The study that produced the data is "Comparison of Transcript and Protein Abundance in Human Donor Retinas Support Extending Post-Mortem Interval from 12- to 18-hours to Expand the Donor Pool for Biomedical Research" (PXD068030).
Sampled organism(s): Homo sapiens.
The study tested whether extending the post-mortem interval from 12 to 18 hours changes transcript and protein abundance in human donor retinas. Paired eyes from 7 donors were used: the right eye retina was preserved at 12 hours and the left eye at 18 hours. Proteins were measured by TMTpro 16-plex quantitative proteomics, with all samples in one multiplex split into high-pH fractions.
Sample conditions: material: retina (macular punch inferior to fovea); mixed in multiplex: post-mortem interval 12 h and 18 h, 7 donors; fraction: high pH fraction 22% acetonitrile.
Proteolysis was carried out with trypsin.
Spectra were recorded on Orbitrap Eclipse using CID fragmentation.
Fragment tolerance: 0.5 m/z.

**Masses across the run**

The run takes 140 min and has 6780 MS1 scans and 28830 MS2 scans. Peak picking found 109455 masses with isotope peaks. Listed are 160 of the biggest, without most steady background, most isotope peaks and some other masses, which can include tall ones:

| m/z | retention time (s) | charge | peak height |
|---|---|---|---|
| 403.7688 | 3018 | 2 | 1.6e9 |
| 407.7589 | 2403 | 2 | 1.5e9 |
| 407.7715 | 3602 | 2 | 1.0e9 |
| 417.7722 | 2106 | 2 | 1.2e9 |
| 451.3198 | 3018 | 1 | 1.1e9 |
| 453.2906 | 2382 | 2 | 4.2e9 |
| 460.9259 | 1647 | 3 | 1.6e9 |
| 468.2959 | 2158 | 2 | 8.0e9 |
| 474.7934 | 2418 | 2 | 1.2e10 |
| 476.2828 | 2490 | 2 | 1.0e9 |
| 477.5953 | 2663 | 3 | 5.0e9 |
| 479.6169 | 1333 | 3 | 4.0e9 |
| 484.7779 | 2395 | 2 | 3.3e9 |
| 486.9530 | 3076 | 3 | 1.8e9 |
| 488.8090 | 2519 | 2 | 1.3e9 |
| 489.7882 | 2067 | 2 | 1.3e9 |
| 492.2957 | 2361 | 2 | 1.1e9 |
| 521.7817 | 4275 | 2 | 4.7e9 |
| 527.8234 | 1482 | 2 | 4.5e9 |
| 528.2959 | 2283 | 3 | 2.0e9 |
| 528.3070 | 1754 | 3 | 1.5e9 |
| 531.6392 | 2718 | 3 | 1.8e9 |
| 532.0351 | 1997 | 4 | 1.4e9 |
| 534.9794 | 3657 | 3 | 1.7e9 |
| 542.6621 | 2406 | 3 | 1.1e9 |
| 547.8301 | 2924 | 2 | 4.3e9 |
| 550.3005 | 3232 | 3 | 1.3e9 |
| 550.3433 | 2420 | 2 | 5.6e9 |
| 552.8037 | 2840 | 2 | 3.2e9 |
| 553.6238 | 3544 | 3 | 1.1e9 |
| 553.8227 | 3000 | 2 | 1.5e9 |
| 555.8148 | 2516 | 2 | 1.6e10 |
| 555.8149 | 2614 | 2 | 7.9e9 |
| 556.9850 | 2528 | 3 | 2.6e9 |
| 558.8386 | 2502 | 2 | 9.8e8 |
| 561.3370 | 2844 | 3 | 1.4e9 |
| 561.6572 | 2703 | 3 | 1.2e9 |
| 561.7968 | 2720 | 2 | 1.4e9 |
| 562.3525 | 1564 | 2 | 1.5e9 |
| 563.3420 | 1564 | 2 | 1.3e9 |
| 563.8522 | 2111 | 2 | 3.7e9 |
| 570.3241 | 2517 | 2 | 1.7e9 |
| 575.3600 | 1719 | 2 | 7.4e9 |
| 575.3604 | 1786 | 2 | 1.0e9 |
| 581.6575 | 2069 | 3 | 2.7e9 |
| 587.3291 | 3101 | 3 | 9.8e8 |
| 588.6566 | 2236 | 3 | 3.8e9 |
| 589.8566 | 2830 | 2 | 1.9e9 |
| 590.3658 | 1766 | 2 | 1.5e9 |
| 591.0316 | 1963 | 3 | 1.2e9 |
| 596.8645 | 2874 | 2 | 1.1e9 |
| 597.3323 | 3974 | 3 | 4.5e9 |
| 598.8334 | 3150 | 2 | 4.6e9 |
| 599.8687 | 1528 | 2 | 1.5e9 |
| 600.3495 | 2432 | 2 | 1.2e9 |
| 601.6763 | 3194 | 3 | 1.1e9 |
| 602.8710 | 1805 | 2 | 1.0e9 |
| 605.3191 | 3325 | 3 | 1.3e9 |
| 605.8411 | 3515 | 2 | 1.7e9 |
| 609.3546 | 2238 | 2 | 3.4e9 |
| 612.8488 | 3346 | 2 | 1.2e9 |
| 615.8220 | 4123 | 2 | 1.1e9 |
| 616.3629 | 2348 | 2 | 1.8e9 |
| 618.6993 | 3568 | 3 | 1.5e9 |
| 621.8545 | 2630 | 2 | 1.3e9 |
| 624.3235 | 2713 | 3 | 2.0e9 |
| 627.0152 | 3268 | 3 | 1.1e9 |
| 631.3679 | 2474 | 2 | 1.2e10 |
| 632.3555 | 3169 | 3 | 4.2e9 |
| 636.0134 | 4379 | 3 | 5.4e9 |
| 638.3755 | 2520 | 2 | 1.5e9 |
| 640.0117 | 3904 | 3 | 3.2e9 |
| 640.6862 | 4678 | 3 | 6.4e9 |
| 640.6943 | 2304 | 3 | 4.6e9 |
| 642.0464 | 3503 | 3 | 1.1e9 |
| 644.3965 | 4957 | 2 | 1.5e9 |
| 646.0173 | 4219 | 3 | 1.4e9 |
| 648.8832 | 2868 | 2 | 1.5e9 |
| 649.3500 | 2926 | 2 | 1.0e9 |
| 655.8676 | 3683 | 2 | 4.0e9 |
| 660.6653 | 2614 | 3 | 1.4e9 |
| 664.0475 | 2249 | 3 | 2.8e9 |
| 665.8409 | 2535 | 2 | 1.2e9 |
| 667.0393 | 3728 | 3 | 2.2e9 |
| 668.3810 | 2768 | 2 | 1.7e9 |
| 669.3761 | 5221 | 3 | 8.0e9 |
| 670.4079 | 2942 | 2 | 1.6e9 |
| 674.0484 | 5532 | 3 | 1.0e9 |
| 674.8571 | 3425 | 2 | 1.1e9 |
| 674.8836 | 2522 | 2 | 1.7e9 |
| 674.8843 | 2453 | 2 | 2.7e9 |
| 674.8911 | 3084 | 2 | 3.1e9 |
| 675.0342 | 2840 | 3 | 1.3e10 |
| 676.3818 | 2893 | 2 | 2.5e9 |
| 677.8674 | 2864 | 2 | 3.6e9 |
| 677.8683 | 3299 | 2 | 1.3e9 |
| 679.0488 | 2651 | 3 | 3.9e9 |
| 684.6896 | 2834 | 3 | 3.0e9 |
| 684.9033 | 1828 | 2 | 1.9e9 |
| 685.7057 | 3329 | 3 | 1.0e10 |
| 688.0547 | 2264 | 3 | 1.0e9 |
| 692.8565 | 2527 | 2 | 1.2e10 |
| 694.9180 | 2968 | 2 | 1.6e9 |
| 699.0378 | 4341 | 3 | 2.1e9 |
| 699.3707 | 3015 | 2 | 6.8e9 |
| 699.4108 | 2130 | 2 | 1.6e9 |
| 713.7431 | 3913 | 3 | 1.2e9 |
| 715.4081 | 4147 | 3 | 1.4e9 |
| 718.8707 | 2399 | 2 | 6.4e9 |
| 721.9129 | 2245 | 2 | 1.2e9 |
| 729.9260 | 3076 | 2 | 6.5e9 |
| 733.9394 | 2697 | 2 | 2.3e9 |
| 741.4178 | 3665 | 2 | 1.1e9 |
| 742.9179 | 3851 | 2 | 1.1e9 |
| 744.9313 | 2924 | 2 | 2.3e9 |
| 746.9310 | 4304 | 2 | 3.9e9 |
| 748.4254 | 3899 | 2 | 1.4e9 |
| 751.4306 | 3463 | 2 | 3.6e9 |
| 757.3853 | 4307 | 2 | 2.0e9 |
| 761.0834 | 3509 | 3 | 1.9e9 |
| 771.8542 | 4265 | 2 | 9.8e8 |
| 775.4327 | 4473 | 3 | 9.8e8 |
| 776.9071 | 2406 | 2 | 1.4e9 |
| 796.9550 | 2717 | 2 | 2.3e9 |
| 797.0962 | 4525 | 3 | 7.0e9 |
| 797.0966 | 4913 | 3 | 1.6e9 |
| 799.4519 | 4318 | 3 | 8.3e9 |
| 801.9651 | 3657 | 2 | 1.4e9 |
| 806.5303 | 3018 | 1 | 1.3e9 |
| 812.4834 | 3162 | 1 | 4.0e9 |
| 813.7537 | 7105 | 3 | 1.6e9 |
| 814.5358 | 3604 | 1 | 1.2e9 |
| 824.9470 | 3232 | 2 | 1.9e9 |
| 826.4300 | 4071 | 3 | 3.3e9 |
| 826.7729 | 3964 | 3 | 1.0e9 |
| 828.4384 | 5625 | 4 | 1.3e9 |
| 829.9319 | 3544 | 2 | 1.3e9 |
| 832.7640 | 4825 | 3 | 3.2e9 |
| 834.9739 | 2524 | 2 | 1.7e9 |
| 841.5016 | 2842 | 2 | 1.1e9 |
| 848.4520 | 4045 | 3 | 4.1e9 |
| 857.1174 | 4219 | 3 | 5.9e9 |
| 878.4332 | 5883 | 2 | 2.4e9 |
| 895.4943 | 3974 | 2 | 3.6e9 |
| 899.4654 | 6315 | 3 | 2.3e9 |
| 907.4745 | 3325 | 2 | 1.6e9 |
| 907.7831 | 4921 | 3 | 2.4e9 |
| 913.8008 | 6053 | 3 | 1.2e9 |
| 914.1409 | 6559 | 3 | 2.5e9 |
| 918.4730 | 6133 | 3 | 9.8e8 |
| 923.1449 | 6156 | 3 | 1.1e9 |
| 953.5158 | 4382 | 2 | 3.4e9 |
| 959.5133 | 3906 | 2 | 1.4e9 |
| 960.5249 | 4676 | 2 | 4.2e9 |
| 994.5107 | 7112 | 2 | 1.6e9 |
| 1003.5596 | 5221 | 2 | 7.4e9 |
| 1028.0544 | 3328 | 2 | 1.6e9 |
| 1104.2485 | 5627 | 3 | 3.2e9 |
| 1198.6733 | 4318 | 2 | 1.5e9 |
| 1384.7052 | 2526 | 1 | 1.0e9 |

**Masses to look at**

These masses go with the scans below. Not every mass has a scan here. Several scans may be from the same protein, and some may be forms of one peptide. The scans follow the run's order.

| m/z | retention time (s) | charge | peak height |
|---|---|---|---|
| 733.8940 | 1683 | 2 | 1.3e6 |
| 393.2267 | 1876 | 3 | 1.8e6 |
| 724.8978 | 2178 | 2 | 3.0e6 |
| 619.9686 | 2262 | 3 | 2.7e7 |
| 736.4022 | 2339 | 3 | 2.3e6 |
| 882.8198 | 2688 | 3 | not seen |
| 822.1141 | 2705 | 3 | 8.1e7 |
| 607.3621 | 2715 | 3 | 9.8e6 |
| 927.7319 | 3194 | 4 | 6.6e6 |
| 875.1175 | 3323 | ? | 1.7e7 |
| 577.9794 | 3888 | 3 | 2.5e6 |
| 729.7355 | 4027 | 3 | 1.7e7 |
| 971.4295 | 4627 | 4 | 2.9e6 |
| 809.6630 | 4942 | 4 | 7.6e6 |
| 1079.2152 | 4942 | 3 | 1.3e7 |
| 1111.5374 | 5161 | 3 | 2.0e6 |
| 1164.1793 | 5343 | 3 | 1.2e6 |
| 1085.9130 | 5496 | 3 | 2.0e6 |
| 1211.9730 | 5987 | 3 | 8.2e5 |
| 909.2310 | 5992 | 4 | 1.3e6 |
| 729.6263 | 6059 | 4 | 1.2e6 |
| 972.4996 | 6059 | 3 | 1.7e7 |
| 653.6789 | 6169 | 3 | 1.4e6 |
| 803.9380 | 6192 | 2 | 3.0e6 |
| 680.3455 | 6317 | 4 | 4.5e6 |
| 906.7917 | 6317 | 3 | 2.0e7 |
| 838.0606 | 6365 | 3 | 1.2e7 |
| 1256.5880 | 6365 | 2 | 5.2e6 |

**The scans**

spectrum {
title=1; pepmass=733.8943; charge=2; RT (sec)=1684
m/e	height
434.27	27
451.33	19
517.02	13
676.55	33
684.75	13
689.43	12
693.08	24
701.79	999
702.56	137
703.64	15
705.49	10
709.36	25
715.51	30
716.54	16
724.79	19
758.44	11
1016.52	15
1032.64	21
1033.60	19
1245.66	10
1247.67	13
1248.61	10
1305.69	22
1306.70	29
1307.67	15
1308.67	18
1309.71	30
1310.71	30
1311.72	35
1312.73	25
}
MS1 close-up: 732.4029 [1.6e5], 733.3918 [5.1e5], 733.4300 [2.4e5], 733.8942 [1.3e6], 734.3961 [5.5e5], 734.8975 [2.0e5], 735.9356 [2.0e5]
Peaks accounted for: 451.33 [y1], 709.36 [b3]
Sequence: (tmtpro)-EQM(ox)SGYK(tmtpro) (prob. 35%); or something unlisted (prob. 65%)

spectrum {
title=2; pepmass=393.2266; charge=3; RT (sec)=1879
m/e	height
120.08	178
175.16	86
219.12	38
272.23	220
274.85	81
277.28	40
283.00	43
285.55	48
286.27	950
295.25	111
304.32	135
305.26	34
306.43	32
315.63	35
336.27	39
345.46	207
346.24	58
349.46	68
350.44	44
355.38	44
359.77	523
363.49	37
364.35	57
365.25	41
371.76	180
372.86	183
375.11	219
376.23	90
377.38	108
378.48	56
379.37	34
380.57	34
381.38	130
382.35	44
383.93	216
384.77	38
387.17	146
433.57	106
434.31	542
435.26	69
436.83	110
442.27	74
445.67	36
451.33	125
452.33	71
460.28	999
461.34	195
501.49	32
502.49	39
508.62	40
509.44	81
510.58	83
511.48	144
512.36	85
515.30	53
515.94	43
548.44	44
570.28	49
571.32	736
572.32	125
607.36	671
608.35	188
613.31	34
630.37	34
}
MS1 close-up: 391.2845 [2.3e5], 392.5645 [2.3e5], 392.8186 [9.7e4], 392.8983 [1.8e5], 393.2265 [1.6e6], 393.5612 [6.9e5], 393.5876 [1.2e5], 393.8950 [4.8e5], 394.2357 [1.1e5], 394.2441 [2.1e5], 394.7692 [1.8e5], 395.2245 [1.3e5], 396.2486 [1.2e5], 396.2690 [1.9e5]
Peaks accounted for: 120.08 [imm. F], 175.16 [y1], 286.27 [b2++], 304.32 [y5++], 359.77 [b3++], 372.86 [y6++], 434.31 [b1], 435.26 [b1 isotope], 436.83 [b5-H2O++], 460.28 [y4], 461.34 [y4 isotope], 571.32 [b2], 572.32 [b2 isotope], 607.36 [y5], 608.35 [y5 isotope]
Sequence: (tmtpro)-EHFATIR (prob. 90%)

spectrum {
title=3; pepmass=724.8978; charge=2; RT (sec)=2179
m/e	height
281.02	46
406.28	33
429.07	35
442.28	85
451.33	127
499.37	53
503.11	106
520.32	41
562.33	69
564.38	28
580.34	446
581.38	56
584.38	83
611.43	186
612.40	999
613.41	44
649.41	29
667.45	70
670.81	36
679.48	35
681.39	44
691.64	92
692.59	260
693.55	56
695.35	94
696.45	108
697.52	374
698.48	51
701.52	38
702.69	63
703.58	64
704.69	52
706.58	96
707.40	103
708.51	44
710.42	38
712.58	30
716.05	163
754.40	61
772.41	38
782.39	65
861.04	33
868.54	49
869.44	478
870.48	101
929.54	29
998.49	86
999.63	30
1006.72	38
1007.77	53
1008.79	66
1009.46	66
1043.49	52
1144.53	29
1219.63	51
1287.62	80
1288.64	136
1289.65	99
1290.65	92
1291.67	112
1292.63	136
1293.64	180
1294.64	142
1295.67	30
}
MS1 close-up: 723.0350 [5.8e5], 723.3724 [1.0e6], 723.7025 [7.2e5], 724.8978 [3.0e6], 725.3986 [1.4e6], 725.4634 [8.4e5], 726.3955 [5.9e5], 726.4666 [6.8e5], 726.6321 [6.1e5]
Peaks accounted for: 406.28 [b1], 451.33 [y1], 520.32 [b2], 562.33 [y2-H2O], 580.34 [y2], 581.38 [y2 isotope], 649.41 [b3-H2O], 667.45 [b3], 695.35 [y3], 716.05 [p-H2O++], 754.40 [b4], 782.39 [y4], 869.44 [b5], 870.48 [b5 isotope], 929.54 [y5], 998.49 [b6], 999.63 [b6 isotope], 1043.49 [y6]
Sequence: (tmtpro)-TNFSN(deam)EK(tmtpro) (prob. 99%)

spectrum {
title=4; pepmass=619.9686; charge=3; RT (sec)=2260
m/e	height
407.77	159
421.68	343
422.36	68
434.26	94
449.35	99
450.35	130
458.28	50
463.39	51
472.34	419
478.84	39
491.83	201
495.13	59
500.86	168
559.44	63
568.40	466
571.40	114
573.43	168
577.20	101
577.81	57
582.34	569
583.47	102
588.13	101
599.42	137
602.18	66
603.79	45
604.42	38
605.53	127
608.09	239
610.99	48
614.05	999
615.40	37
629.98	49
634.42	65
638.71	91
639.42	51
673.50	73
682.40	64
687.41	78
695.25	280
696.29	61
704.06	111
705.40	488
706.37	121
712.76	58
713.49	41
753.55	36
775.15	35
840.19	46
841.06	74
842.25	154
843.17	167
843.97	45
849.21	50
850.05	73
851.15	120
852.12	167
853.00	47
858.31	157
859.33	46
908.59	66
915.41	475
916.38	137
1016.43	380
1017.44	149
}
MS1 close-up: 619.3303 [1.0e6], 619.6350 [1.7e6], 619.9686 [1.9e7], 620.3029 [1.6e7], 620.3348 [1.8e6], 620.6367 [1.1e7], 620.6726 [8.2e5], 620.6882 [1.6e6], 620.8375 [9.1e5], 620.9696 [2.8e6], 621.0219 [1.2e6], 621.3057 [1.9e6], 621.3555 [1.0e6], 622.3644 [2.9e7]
Peaks accounted for: 421.68 [b5++], 434.26 [b1], 449.35 [y7-H2O++], 458.28 [y7++], 472.34 [b6++], 491.83 [b7-H2O++], 495.13 [y3], 500.86 [b7++], 568.40 [y9-H2O++], 573.43 [b8-H2O++], 577.20 [y9++], 582.34 [b8++ or y4], 614.05 [p-H2O+++], 634.42 [b3], 638.71 [b9++], 682.40 [b10++], 687.41 [b4-H2O], 695.25 [y5], 696.29 [y5 isotope], 705.40 [b4], 706.37 [b4 isotope], 712.76 [y12++], 842.25 [b12++], 858.31 [y6], 859.33 [y6 isotope], 915.41 [y7], 916.38 [y7 isotope], 1016.43 [y8], 1017.44 [y8 isotope]
Sequence: (tmtpro)-ELSAHTGYLSC(cam)C(cam)R (prob. 99%)

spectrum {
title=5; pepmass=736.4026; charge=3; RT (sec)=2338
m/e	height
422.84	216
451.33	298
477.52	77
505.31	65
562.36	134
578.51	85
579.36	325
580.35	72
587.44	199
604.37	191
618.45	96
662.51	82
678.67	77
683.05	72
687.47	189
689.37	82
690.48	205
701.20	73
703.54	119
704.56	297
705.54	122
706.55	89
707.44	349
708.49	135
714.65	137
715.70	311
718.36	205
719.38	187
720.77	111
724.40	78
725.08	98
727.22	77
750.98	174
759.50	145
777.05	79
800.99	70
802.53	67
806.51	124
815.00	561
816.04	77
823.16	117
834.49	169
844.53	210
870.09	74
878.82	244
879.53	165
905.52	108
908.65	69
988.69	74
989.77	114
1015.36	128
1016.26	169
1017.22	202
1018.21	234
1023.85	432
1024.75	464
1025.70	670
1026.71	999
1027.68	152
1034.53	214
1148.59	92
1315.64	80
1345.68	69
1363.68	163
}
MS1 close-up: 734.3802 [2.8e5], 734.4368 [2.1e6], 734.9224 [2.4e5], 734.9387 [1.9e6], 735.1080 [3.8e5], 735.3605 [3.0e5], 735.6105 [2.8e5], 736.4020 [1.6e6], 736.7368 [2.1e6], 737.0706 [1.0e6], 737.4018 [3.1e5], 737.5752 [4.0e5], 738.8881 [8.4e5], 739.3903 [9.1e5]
Peaks accounted for: 422.84 [y4++], 451.33 [y1], 505.31 [b2], 562.36 [y2-NH3], 578.51 [y7-H2O++], 579.36 [y2], 580.35 [y2 isotope], 587.44 [y7++], 604.37 [b3], 618.45 [b9++], 687.47 [y9++ or b4-H2O], 689.37 [y3-H2O], 707.44 [y3], 708.49 [y3 isotope], 750.98 [b11++], 802.53 [y11++], 815.00 [b12++], 834.49 [b5], 844.53 [y4], 870.09 [b13-H2O++], 878.82 [b13++], 905.52 [b6], 908.65 [y13++], 1034.53 [b7], 1148.59 [b8], 1345.68 [b10-H2O], 1363.68 [b10]
Sequence: (tmtpro)-SLVTEAENSQHQQK(tmtpro) (prob. 99%)

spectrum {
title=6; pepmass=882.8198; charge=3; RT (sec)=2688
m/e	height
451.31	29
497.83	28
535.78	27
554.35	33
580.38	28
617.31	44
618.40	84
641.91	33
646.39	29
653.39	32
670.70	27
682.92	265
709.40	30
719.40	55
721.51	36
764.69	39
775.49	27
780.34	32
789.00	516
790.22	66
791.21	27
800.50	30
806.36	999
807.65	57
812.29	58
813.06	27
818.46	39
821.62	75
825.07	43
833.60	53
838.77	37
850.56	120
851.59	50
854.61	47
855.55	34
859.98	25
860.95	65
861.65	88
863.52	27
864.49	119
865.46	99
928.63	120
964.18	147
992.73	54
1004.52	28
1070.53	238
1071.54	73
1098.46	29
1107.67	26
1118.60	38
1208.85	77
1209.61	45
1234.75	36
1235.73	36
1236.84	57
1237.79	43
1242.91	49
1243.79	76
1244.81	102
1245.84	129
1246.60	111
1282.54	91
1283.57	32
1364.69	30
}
Peaks accounted for: 451.31 [y1], 580.38 [y2], 618.40 [b5++], 641.91 [y8++], 682.92 [b6++], 709.40 [y3], 789.00 [b8++], 1070.53 [y6], 1071.54 [y6 isotope], 1282.54 [y8], 1283.57 [y8 isotope], 1364.69 [b6]
Sequence: (tmtpro)-QK(tmtpro)EIQEPDPTYEEK(tmtpro) (prob. 99%)

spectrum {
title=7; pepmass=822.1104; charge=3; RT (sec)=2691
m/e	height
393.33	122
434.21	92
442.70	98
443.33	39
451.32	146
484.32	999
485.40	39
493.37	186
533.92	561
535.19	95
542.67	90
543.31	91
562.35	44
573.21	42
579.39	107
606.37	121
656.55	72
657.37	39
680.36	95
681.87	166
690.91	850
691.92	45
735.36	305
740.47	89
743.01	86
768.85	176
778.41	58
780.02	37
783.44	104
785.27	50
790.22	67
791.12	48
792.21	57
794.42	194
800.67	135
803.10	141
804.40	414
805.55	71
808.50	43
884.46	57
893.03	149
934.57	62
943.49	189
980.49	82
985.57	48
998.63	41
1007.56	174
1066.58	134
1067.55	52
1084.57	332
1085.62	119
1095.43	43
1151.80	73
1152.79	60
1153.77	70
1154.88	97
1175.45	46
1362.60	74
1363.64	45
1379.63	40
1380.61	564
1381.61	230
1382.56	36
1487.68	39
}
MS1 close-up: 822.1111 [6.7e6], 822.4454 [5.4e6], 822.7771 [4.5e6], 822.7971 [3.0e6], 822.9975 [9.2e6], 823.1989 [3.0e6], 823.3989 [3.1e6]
Peaks accounted for: 393.33 [b4++], 434.21 [y1-NH3], 442.70 [b5++], 451.32 [y1], 493.37 [b6++], 542.67 [b7++], 543.31 [b2], 562.35 [y2-NH3], 579.39 [y2], 656.55 [b3], 657.37 [b3 isotope], 680.36 [y3], 681.87 [y10-H2O++], 690.91 [y10++], 740.47 [y11++], 743.01 [b11++], 785.27 [b4], 808.50 [y4], 884.46 [b5], 893.03 [b14++], 934.57 [b15-H2O++], 943.49 [b15++], 980.49 [y6], 985.57 [b6], 998.63 [b16-H2O++], 1007.56 [b16++], 1066.58 [b7-H2O], 1067.55 [b7-H2O isotope], 1084.57 [b7], 1085.62 [b7 isotope], 1095.43 [y7], 1380.61 [y10], 1381.61 [y10 isotope]
Sequence: (tmtpro)-THIEVTVPTSN(deam)GDQTQK(tmtpro) (prob. 98%)

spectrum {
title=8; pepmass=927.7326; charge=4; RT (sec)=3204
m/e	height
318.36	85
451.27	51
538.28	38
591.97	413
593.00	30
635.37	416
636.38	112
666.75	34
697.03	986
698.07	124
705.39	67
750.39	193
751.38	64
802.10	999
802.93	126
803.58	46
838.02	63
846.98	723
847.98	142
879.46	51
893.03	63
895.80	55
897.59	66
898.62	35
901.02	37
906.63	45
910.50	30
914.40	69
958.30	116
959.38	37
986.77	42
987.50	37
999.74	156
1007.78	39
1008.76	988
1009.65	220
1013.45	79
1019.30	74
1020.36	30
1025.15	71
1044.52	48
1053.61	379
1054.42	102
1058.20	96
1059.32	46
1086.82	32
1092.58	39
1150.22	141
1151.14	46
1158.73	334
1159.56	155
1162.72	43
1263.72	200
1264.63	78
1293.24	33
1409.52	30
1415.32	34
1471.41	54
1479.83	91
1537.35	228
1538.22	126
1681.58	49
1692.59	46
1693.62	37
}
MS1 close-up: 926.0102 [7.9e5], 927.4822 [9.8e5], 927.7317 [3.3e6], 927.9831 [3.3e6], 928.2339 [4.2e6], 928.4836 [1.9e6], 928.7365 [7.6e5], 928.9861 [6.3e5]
Peaks accounted for: 318.36 [y3++], 451.27 [y1], 538.28 [y2], 591.97 [b5++], 635.37 [y3], 636.38 [y3 isotope], 697.03 [b7++], 705.39 [y10++], 750.39 [y4 or b4], 802.10 [b9++], 838.02 [y13-H2O++], 846.98 [y13++], 879.46 [y5], 897.59 [y14++], 958.30 [b12++], 999.74 [b13-H2O++], 1008.76 [b13++], 1044.52 [y17-H2O++], 1053.61 [y17++], 1150.22 [b16++], 1158.73 [y19++], 1263.72 [y21++], 1293.24 [b19++], 1409.52 [y10], 1415.32 [b21++], 1479.83 [b22++ or y22++], 1537.35 [b23++], 1692.59 [y13], 1693.62 [y13 isotope]
Sequence: (tmtpro)-EQSTK(tmtpro)PIPLPQSTPGEGDNDEEDPSK(tmtpro) (prob. 99%)

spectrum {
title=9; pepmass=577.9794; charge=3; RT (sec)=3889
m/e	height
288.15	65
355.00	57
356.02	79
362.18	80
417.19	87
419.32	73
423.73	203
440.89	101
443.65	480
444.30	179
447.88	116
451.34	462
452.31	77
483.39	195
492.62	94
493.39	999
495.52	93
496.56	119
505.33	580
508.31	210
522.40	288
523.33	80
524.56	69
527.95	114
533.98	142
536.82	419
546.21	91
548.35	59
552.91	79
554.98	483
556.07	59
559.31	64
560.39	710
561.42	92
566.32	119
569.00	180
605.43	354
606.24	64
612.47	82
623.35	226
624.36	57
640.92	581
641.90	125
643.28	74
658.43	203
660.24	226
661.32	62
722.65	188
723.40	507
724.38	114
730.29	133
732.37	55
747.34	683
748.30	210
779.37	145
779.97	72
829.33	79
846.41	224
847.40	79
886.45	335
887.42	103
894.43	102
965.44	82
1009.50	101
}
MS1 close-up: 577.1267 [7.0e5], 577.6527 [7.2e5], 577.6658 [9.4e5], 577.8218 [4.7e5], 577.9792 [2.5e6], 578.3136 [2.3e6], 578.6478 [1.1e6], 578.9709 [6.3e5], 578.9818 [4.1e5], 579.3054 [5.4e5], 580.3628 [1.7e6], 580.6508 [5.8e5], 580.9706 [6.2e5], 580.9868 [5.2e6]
Peaks accounted for: 288.15 [y2], 417.19 [y3], 423.73 [y7++], 493.39 [b6++], 505.33 [y8++], 527.95 [b7-H2O++], 536.82 [b7++], 546.21 [y4], 560.39 [b3], 561.42 [b3 isotope], 643.28 [y5-NH3], 658.43 [b9++], 660.24 [y5], 661.32 [y5 isotope], 723.40 [b4], 724.38 [b4 isotope], 730.29 [y6-NH3], 747.34 [y6], 748.30 [y6 isotope], 779.37 [b11++], 846.41 [y7], 847.40 [y7 isotope], 886.45 [b5], 887.42 [b5 isotope], 1009.50 [y8]
Sequence: (tmtpro)-AIAYYVSNEELR (prob. 99%)

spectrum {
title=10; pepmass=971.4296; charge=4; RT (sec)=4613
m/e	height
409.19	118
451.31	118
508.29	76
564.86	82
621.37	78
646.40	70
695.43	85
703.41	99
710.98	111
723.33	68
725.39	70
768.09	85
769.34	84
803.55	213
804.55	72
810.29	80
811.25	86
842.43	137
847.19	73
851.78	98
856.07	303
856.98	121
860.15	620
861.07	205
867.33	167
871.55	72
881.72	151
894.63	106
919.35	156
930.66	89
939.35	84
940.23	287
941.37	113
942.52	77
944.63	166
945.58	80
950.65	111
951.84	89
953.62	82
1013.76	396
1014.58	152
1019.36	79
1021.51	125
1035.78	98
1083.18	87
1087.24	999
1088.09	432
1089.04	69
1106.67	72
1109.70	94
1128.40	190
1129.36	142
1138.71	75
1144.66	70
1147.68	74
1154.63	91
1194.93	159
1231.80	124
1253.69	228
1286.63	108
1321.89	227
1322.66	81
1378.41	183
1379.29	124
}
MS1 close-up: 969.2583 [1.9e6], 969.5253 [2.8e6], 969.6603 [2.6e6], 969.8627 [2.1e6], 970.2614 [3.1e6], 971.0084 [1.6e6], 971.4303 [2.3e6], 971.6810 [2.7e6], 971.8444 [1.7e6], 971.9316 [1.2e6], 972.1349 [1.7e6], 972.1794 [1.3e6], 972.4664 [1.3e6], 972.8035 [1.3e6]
Peaks accounted for: 564.86 [y10++], 621.37 [y11++], 710.98 [b10++], 723.33 [y6], 768.09 [b11++], 803.55 [b12++], 810.29 [y7], 856.07 [y16++], 860.15 [b13++], 867.33 [y8], 940.23 [b14++], 1013.76 [b15++], 1083.18 [y19++], 1087.24 [b16++], 1128.40 [y10], 1129.36 [y10 isotope], 1321.89 [b21++], 1378.41 [b22++]
Sequence: (tmtpro)-QTFTGHESDINAIC(cam)FFPN(deam)GEAIC(cam)TGSDDASC(cam)R (prob. 75%); or something unlisted (prob. 25%)

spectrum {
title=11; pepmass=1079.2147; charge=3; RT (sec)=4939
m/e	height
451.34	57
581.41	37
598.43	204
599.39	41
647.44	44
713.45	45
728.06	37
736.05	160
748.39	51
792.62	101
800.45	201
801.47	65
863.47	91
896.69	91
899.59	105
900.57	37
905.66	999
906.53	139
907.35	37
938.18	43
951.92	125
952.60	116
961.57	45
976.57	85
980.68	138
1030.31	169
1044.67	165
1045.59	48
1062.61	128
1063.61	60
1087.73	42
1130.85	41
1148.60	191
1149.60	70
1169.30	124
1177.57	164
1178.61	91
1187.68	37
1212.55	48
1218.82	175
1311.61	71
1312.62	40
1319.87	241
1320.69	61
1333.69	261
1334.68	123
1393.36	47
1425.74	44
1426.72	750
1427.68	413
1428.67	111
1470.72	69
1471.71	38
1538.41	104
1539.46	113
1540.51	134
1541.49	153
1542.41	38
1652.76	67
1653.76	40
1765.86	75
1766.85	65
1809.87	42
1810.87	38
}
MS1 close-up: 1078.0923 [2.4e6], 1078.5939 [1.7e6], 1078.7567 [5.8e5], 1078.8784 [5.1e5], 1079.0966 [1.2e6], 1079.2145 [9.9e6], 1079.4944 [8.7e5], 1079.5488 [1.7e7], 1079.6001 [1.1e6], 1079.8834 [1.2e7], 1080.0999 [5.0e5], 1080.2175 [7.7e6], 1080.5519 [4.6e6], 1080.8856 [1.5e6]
Peaks accounted for: 451.34 [y1], 581.41 [y2-NH3], 598.43 [y2], 599.39 [y2 isotope], 647.44 [b3], 713.45 [y3], 736.05 [y10++], 792.62 [y11++], 800.45 [y4], 801.47 [y4 isotope], 863.47 [b5], 896.69 [y13-H2O++], 899.59 [y5], 900.57 [y5 isotope], 905.66 [y13++], 951.92 [b14++], 976.57 [b6], 980.68 [b15++], 1030.31 [b16++], 1044.67 [y15++], 1062.61 [y6], 1063.61 [y6 isotope], 1087.73 [b17++], 1130.85 [y17++], 1148.60 [b8], 1149.60 [b8 isotope], 1169.30 [b18++], 1177.57 [y7], 1178.61 [y7 isotope], 1218.82 [b19++], 1311.61 [b9], 1312.62 [b9 isotope], 1319.87 [b21++], 1333.69 [y9], 1334.68 [y9 isotope], 1393.36 [b22++], 1426.72 [b10], 1427.68 [b10 isotope], 1470.72 [y10], 1471.71 [y10 isotope], 1652.76 [b12], 1653.76 [b12 isotope], 1765.86 [b13], 1766.85 [b13 isotope], 1809.87 [y13], 1810.87 [y13 isotope]
Sequence: (tmtpro)-TIQSELGDYDPELHGVDYVSDFK(tmtpro) (prob. 99%)

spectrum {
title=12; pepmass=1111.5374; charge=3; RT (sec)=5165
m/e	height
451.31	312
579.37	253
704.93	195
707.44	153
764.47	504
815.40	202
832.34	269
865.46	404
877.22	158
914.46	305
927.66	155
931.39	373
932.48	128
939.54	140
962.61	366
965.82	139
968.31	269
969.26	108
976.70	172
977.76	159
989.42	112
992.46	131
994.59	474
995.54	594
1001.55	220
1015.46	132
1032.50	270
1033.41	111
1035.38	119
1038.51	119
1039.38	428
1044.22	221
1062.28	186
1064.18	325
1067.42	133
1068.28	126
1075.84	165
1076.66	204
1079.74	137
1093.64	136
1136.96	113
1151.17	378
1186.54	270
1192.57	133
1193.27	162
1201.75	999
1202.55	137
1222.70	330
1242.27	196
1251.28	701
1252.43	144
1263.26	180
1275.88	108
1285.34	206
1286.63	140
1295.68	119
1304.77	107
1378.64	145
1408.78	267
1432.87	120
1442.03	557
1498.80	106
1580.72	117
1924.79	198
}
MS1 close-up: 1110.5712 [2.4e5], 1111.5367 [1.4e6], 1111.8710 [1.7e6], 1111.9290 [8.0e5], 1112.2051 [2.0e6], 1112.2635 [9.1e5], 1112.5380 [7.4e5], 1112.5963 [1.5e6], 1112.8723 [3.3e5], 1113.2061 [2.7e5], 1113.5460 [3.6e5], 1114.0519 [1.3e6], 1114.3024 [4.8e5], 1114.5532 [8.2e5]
Peaks accounted for: 451.31 [y1], 579.37 [y2], 704.93 [y9++], 707.44 [y3], 764.47 [y4], 815.40 [b7-NH3], 832.34 [b7], 865.46 [y5], 877.22 [y12++], 914.46 [b8-NH3], 927.66 [y13++], 931.39 [b8], 932.48 [b8 isotope], 994.59 [y6], 1015.46 [b9-NH3], 1032.50 [b9], 1033.41 [b9 isotope], 1035.38 [y15++], 1064.18 [y16++], 1151.17 [y18++], 1192.57 [y19-H2O++], 1201.75 [y19++], 1222.70 [y8], 1242.27 [y20-H2O++], 1251.28 [y20++], 1285.34 [b23++], 1304.77 [b24-H2O++], 1378.64 [b13], 1408.78 [y9], 1432.87 [b26-H2O++], 1442.03 [b26++], 1580.72 [b15], 1924.79 [b18]
Sequence: FLDDNNIVTSSGDTTC(cam)ALWDIETGQQK(tmtpro) (prob. 99%)

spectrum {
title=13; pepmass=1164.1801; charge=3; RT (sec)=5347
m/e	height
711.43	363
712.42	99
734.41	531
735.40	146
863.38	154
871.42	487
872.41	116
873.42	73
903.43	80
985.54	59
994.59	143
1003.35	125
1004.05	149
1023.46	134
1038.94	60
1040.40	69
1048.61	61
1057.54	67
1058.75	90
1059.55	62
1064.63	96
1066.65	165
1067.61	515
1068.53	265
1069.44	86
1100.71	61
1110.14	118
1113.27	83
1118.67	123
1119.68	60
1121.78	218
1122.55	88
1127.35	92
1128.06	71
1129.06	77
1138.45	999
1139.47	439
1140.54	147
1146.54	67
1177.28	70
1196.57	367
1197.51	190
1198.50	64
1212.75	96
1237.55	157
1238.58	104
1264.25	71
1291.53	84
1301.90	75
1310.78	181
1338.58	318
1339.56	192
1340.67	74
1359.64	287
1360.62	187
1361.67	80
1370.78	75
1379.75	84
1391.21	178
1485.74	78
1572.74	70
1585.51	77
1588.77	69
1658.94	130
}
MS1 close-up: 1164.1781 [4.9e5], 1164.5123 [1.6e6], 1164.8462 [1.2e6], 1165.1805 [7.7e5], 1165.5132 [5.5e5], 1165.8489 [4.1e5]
Peaks accounted for: 711.43 [b3], 712.42 [b3 isotope], 734.41 [y6], 735.40 [y6 isotope], 863.38 [y7], 871.42 [b4], 872.41 [b4 isotope], 994.59 [b14-H2O++], 1003.35 [b14++], 1023.46 [y8], 1057.54 [y18-H2O++], 1066.65 [y18++], 1067.61 [b6], 1068.53 [b6 isotope], 1118.67 [b16-H2O++], 1127.35 [b16++], 1138.45 [y9], 1139.47 [y9 isotope], 1177.28 [b17++], 1196.57 [b7], 1197.51 [b7 isotope], 1212.75 [y20++], 1237.55 [y10], 1238.58 [y10 isotope], 1310.78 [y22++], 1338.58 [y11], 1339.56 [y11 isotope], 1359.64 [b8], 1360.62 [b8 isotope], 1485.74 [y12], 1572.74 [y13], 1588.77 [b10], 1658.94 [b25++]
Sequence: (tmtpro)-C(cam)FVC(cam)PVEYNN(deam)DTNSFTVDC(cam)EPSDLFR (prob. 50%); or (tmtpro)-C(cam)FVC(cam)PVEYN(deam)NDTNSFTVDC(cam)EPSDLFR (prob. 30%); or (tmtpro)-C(cam)FVC(cam)PVEYNNDTN(deam)SFTVDC(cam)EPSDLFR (prob. 15%)
Too few site-determining ions to place the modification firmly.

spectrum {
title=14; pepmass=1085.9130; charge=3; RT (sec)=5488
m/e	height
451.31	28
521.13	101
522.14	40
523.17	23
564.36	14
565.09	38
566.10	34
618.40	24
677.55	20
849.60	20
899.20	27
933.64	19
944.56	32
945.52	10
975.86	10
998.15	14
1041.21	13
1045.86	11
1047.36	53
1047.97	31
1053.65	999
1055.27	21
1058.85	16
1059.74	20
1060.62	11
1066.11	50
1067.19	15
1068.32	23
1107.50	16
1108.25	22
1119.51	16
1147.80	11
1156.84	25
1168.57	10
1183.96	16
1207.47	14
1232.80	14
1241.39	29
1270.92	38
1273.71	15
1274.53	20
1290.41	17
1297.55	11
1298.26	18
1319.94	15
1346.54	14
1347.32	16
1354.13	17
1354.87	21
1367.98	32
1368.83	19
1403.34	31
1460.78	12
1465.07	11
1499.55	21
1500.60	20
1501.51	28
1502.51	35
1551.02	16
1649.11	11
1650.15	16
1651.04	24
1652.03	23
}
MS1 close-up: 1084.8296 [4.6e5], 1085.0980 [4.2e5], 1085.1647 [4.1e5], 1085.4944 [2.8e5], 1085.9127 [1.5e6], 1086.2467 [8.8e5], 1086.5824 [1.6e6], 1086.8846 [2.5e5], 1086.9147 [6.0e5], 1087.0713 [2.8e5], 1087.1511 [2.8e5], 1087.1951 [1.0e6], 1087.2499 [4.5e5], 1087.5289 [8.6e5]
Peaks accounted for: 451.31 [y1], 618.40 [b3], 849.60 [b10++], 899.20 [b11++], 944.56 [b6], 945.52 [b6 isotope], 1047.36 [b13++], 1053.65 [p-H3PO4+++], 1066.11 [y13-H2O++], 1156.84 [y14++], 1241.39 [b17-H3PO4++], 1270.92 [y17-H3PO4++], 1403.34 [b19++]
Sequence: (tmtpro)-AIEPNDYTGK(tmtpro)VS(ph)EEIEDIIK(tmtpro) (prob. 95%)

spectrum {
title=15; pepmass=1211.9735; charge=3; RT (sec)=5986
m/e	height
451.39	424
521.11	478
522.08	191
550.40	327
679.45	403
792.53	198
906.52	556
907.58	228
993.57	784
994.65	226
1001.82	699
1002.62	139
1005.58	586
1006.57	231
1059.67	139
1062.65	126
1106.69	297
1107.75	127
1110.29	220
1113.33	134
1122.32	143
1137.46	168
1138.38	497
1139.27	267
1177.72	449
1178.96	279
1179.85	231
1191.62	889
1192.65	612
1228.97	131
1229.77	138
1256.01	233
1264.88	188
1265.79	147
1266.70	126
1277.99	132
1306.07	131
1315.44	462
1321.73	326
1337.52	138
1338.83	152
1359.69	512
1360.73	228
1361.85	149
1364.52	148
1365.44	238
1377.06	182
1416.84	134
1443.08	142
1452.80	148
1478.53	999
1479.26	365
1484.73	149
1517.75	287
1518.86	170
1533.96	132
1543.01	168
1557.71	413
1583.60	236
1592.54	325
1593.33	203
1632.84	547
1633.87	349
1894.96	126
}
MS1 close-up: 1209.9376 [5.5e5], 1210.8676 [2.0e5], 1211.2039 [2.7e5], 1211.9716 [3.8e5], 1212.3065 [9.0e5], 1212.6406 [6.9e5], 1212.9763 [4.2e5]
Peaks accounted for: 451.39 [y1], 550.40 [y2], 679.45 [y3], 792.53 [y4], 906.52 [b6 or y5], 993.57 [y6], 994.65 [y6 isotope], 1001.82 [y16++], 1005.58 [b7], 1006.57 [b7 isotope], 1062.65 [b8], 1106.69 [y7], 1107.75 [y7 isotope], 1113.33 [b20-H2O++], 1122.32 [b20++], 1138.38 [y19++], 1177.72 [y8], 1191.62 [b9], 1192.65 [b9 isotope], 1228.97 [b22++], 1264.88 [b23++], 1315.44 [y23++], 1359.69 [b11], 1360.73 [b11 isotope], 1364.52 [b25++ or y24++], 1416.84 [b12], 1478.53 [b27++], 1517.75 [b13], 1518.86 [b13 isotope], 1533.96 [b28-H2O++], 1543.01 [b28++], 1592.54 [b29++], 1632.84 [b14], 1633.87 [b14 isotope]
Sequence: (tmtpro)-LSQSGEVGEPAGTDPGLDDLDVALSNLEVK(tmtpro) (prob. 99%)

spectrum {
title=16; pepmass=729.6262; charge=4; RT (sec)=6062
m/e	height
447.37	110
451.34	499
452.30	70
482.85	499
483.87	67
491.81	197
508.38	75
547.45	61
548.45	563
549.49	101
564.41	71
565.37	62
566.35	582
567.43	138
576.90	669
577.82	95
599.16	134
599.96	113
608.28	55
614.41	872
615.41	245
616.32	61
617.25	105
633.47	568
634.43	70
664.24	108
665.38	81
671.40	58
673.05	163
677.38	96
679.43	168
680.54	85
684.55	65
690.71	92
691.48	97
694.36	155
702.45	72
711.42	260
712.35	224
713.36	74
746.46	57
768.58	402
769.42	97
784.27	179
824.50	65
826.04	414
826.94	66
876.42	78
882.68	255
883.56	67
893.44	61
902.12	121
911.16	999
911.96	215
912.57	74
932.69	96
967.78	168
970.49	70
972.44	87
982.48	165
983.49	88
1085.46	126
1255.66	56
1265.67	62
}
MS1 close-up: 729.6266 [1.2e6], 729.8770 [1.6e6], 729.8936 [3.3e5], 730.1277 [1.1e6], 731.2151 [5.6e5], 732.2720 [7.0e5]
Peaks accounted for: 451.34 [y1], 452.30 [y1 isotope], 548.45 [b7++], 566.35 [y2], 567.43 [y2 isotope], 576.90 [b8++], 633.47 [b9++], 677.38 [b3], 679.43 [y3], 680.54 [y3 isotope], 690.71 [b10++], 768.58 [y10++], 824.50 [b4], 826.04 [y11++], 882.68 [y12++], 893.44 [b5-H2O], 902.12 [y13-H2O++], 911.16 [y13++], 932.69 [b14++], 967.78 [y14++], 982.48 [b6], 983.49 [b6 isotope], 1265.67 [b9]
Sequence: (tmtpro)-EDQFSALGLDPC(cam)LLEDELDK(tmtpro) (prob. 99%)

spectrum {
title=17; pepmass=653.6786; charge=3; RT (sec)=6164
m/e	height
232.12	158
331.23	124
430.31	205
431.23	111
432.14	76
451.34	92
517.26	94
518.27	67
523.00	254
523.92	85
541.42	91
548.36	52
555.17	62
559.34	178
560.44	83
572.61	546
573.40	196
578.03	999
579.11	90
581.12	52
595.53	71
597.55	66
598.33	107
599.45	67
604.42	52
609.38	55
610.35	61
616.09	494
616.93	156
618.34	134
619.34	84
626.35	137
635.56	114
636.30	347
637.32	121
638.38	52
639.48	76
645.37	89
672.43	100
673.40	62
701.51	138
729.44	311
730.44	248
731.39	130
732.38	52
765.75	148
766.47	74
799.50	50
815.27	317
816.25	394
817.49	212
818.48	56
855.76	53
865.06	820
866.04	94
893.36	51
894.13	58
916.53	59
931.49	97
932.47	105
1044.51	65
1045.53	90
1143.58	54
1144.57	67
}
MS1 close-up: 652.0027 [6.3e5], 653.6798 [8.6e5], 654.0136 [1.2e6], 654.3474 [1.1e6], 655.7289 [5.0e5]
Peaks accounted for: 232.12 [y2 or b2], 331.23 [y3], 430.31 [y4], 517.26 [b5], 523.00 [b10++], 541.42 [y5-H2O], 559.34 [y5], 560.44 [y5 isotope], 572.61 [b11++], 616.09 [b12++], 618.34 [b6], 635.56 [b13-H2O++], 672.43 [y6], 729.44 [y7], 765.75 [b15++], 799.50 [y8-NH3], 815.27 [b16++], 931.49 [b9], 1044.51 [b10], 1143.58 [b11]
Sequence: AC(cam)ADVTLAELVSGLEVVGR (prob. 99%)

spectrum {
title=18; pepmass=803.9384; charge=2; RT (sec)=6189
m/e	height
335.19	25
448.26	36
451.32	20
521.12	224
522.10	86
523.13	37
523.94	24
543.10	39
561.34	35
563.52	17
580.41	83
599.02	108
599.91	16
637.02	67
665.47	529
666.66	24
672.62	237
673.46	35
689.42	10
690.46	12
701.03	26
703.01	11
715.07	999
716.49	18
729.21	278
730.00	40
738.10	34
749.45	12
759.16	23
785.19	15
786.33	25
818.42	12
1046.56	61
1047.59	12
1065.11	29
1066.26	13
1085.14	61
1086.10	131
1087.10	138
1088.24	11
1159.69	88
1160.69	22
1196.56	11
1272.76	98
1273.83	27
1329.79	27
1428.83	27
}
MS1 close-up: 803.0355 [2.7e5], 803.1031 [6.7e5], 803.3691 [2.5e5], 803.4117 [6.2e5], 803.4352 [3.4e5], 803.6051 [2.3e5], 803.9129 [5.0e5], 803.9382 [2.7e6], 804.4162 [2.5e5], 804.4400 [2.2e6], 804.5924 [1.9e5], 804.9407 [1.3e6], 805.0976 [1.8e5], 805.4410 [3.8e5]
Peaks accounted for: 335.19 [y3], 448.26 [y4], 561.34 [y5], 1046.56 [b7], 1047.59 [b7 isotope], 1159.69 [b8], 1160.69 [b8 isotope], 1272.76 [b9], 1273.83 [b9 isotope], 1329.79 [b10], 1428.83 [b11]
Sequence: (tmtpro)-DLEGVDIILGVC(cam) (prob. 90%)

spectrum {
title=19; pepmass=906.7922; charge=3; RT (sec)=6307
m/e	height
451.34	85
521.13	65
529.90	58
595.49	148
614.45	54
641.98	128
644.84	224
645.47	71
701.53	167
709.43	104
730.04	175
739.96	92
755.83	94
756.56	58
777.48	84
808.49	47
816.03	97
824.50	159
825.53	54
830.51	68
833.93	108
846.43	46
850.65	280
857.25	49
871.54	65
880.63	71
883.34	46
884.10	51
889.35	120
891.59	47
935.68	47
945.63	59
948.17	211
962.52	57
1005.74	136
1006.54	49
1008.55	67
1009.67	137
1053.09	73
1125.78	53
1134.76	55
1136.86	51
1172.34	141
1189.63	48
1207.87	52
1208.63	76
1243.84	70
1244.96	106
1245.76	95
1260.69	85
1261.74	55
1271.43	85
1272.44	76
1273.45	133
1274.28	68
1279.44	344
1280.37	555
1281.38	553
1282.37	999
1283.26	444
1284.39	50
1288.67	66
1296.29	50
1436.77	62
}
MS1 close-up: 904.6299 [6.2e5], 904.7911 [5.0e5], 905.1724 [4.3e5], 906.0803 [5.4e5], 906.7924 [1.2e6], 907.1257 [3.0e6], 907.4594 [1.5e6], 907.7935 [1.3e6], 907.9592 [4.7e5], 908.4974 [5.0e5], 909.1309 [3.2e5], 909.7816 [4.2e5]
Peaks accounted for: 451.34 [y1], 614.45 [y2], 641.98 [y8++], 701.53 [y3], 709.43 [b4], 755.83 [y10++], 824.50 [b5], 825.53 [b5 isotope], 830.51 [y4], 948.17 [y14++], 1005.74 [y15++], 1008.55 [b7], 1009.67 [b16++], 1053.09 [b17++], 1134.76 [b18++], 1136.86 [y17++], 1172.34 [y18++], 1208.63 [b9], 1282.37 [y8], 1283.26 [y8 isotope], 1436.77 [b11]
Sequence: (tmtpro)-AAFDDAIAELDTLSEESYK(tmtpro) with a sodium ion in place of a proton (+21.982 Da) (unlocalised) (prob. 90%)

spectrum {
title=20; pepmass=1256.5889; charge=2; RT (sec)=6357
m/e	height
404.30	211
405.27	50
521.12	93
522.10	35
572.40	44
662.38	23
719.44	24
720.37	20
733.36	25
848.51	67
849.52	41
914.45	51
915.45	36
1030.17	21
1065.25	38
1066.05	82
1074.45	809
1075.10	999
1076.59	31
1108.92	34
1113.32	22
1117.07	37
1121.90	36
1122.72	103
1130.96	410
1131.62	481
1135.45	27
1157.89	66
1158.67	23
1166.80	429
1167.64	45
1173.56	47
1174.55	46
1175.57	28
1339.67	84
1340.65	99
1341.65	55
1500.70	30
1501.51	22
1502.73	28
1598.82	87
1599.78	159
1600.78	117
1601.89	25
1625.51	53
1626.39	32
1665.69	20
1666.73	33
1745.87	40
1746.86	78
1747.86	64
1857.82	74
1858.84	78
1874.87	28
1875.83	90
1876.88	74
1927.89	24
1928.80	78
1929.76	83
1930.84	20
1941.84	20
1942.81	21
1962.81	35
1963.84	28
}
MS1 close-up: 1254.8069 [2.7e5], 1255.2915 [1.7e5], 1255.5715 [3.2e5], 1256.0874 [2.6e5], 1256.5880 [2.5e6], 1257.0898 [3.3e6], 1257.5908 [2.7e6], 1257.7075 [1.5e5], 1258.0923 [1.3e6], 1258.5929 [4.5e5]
Peaks accounted for: 404.30 [b1], 405.27 [b1 isotope], 572.40 [b3], 719.44 [b4], 848.51 [b5], 849.52 [b5 isotope], 914.45 [y8], 915.45 [y8 isotope], 1135.45 [b8], 1173.56 [y10], 1339.67 [b10], 1598.82 [b12], 1745.87 [b13], 1874.87 [b14]
Sequence: (tmtpro)-VPAFEGDDGFC(cam)VFESNAIAY (prob. 90%)

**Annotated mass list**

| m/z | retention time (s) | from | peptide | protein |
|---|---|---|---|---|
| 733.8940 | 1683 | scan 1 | (tmtpro)-EQM(ox)SGYK(tmtpro) (only a guess) | TAOK1 (or a close relative), if the peptide is right |
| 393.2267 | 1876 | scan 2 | (tmtpro)-EHFATIR | TAOK1 |
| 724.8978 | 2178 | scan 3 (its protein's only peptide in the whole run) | (tmtpro)-TNFSN(deam)EK(tmtpro) | ACYP2 (rests on one peptide) |
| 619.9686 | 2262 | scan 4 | (tmtpro)-ELSAHTGYLSC(cam)C(cam)R | GNB3 |
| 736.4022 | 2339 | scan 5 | (tmtpro)-SLVTEAENSQHQQK(tmtpro) | EPB41 |
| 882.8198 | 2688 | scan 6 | (tmtpro)-QK(tmtpro)EIQEPDPTYEEK(tmtpro) | SMARCA5 |
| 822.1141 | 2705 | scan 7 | (tmtpro)-THIEVTVPTSN(deam)GDQTQK(tmtpro) | EPB41 |
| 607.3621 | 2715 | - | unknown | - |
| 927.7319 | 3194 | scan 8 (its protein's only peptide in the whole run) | (tmtpro)-EQSTK(tmtpro)PIPLPQSTPGEGDNDEEDPSK(tmtpro) | ARHGEF12 (rests on one peptide) |
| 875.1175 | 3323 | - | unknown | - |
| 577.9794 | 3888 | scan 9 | (tmtpro)-AIAYYVSNEELR | EEF1G |
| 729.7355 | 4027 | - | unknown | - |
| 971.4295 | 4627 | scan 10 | (tmtpro)-QTFTGHESDINAIC(cam)FFPN(deam)GEAIC(cam)TGSDDASC(cam)R (uncertain) | GNB3, if the peptide is right |
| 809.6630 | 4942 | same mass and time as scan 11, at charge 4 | (tmtpro)-TIQSELGDYDPELHGVDYVSDFK(tmtpro) | EPB41 |
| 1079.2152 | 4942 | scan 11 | (tmtpro)-TIQSELGDYDPELHGVDYVSDFK(tmtpro) | EPB41 |
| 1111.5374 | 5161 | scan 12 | FLDDNNIVTSSGDTTC(cam)ALWDIETGQQK(tmtpro) | GNB3 |
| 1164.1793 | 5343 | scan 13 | (tmtpro)-C(cam)FVC(cam)PVEYNN(deam)DTNSFTVDC(cam)EPSDLFR (site uncertain) | CDS2 |
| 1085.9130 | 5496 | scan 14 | (tmtpro)-AIEPNDYTGK(tmtpro)VS(ph)EEIEDIIK(tmtpro) | GGCT |
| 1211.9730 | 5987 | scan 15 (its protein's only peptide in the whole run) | (tmtpro)-LSQSGEVGEPAGTDPGLDDLDVALSNLEVK(tmtpro) | FERMT3 (rests on one peptide) |
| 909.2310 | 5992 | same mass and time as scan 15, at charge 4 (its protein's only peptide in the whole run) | (tmtpro)-LSQSGEVGEPAGTDPGLDDLDVALSNLEVK(tmtpro) | FERMT3 (rests on one peptide) |
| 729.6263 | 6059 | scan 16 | (tmtpro)-EDQFSALGLDPC(cam)LLEDELDK(tmtpro) | SLC6A17 |
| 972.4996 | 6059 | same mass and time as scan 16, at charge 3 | (tmtpro)-EDQFSALGLDPC(cam)LLEDELDK(tmtpro) | SLC6A17 |
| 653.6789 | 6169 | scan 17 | AC(cam)ADVTLAELVSGLEVVGR | GNB3 |
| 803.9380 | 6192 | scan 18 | (tmtpro)-DLEGVDIILGVC(cam) | EPB41 |
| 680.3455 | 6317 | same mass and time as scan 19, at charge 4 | (tmtpro)-AAFDDAIAELDTLSEESYK(tmtpro) + a sodium ion in place of a proton (+21.982 Da) (site open) | YWHAE |
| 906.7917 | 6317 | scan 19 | (tmtpro)-AAFDDAIAELDTLSEESYK(tmtpro) and a sodium ion in place of a proton (+21.982 Da), position not fixed by the fragments | YWHAE |
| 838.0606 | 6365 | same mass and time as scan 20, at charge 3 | (tmtpro)-VPAFEGDDGFC(cam)VFESNAIAY | EEF1G |
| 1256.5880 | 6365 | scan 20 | (tmtpro)-VPAFEGDDGFC(cam)VFESNAIAY | EEF1G |

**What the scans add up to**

- Scans 4, 12 and 17: 3 peptides of Guanine nucleotide-binding protein G(I)/G(S)/G(T) subunit beta-3 (GNB3, P16520). These scans cover residues 24-42 and 138-177 of its 340 residues. Scan 10 may belong here too.
- Scans 5, 7, 11 and 18: 4 peptides of Protein 4.1 (EPB41, P11171). These scans cover residues 6-19, 332-354, 405-416 and 619-635 of its 864 residues.
- Scans 9 and 20: 2 peptides of Elongation factor 1-gamma (EEF1G, P26641). These scans cover residues 58-85 of its 437 residues.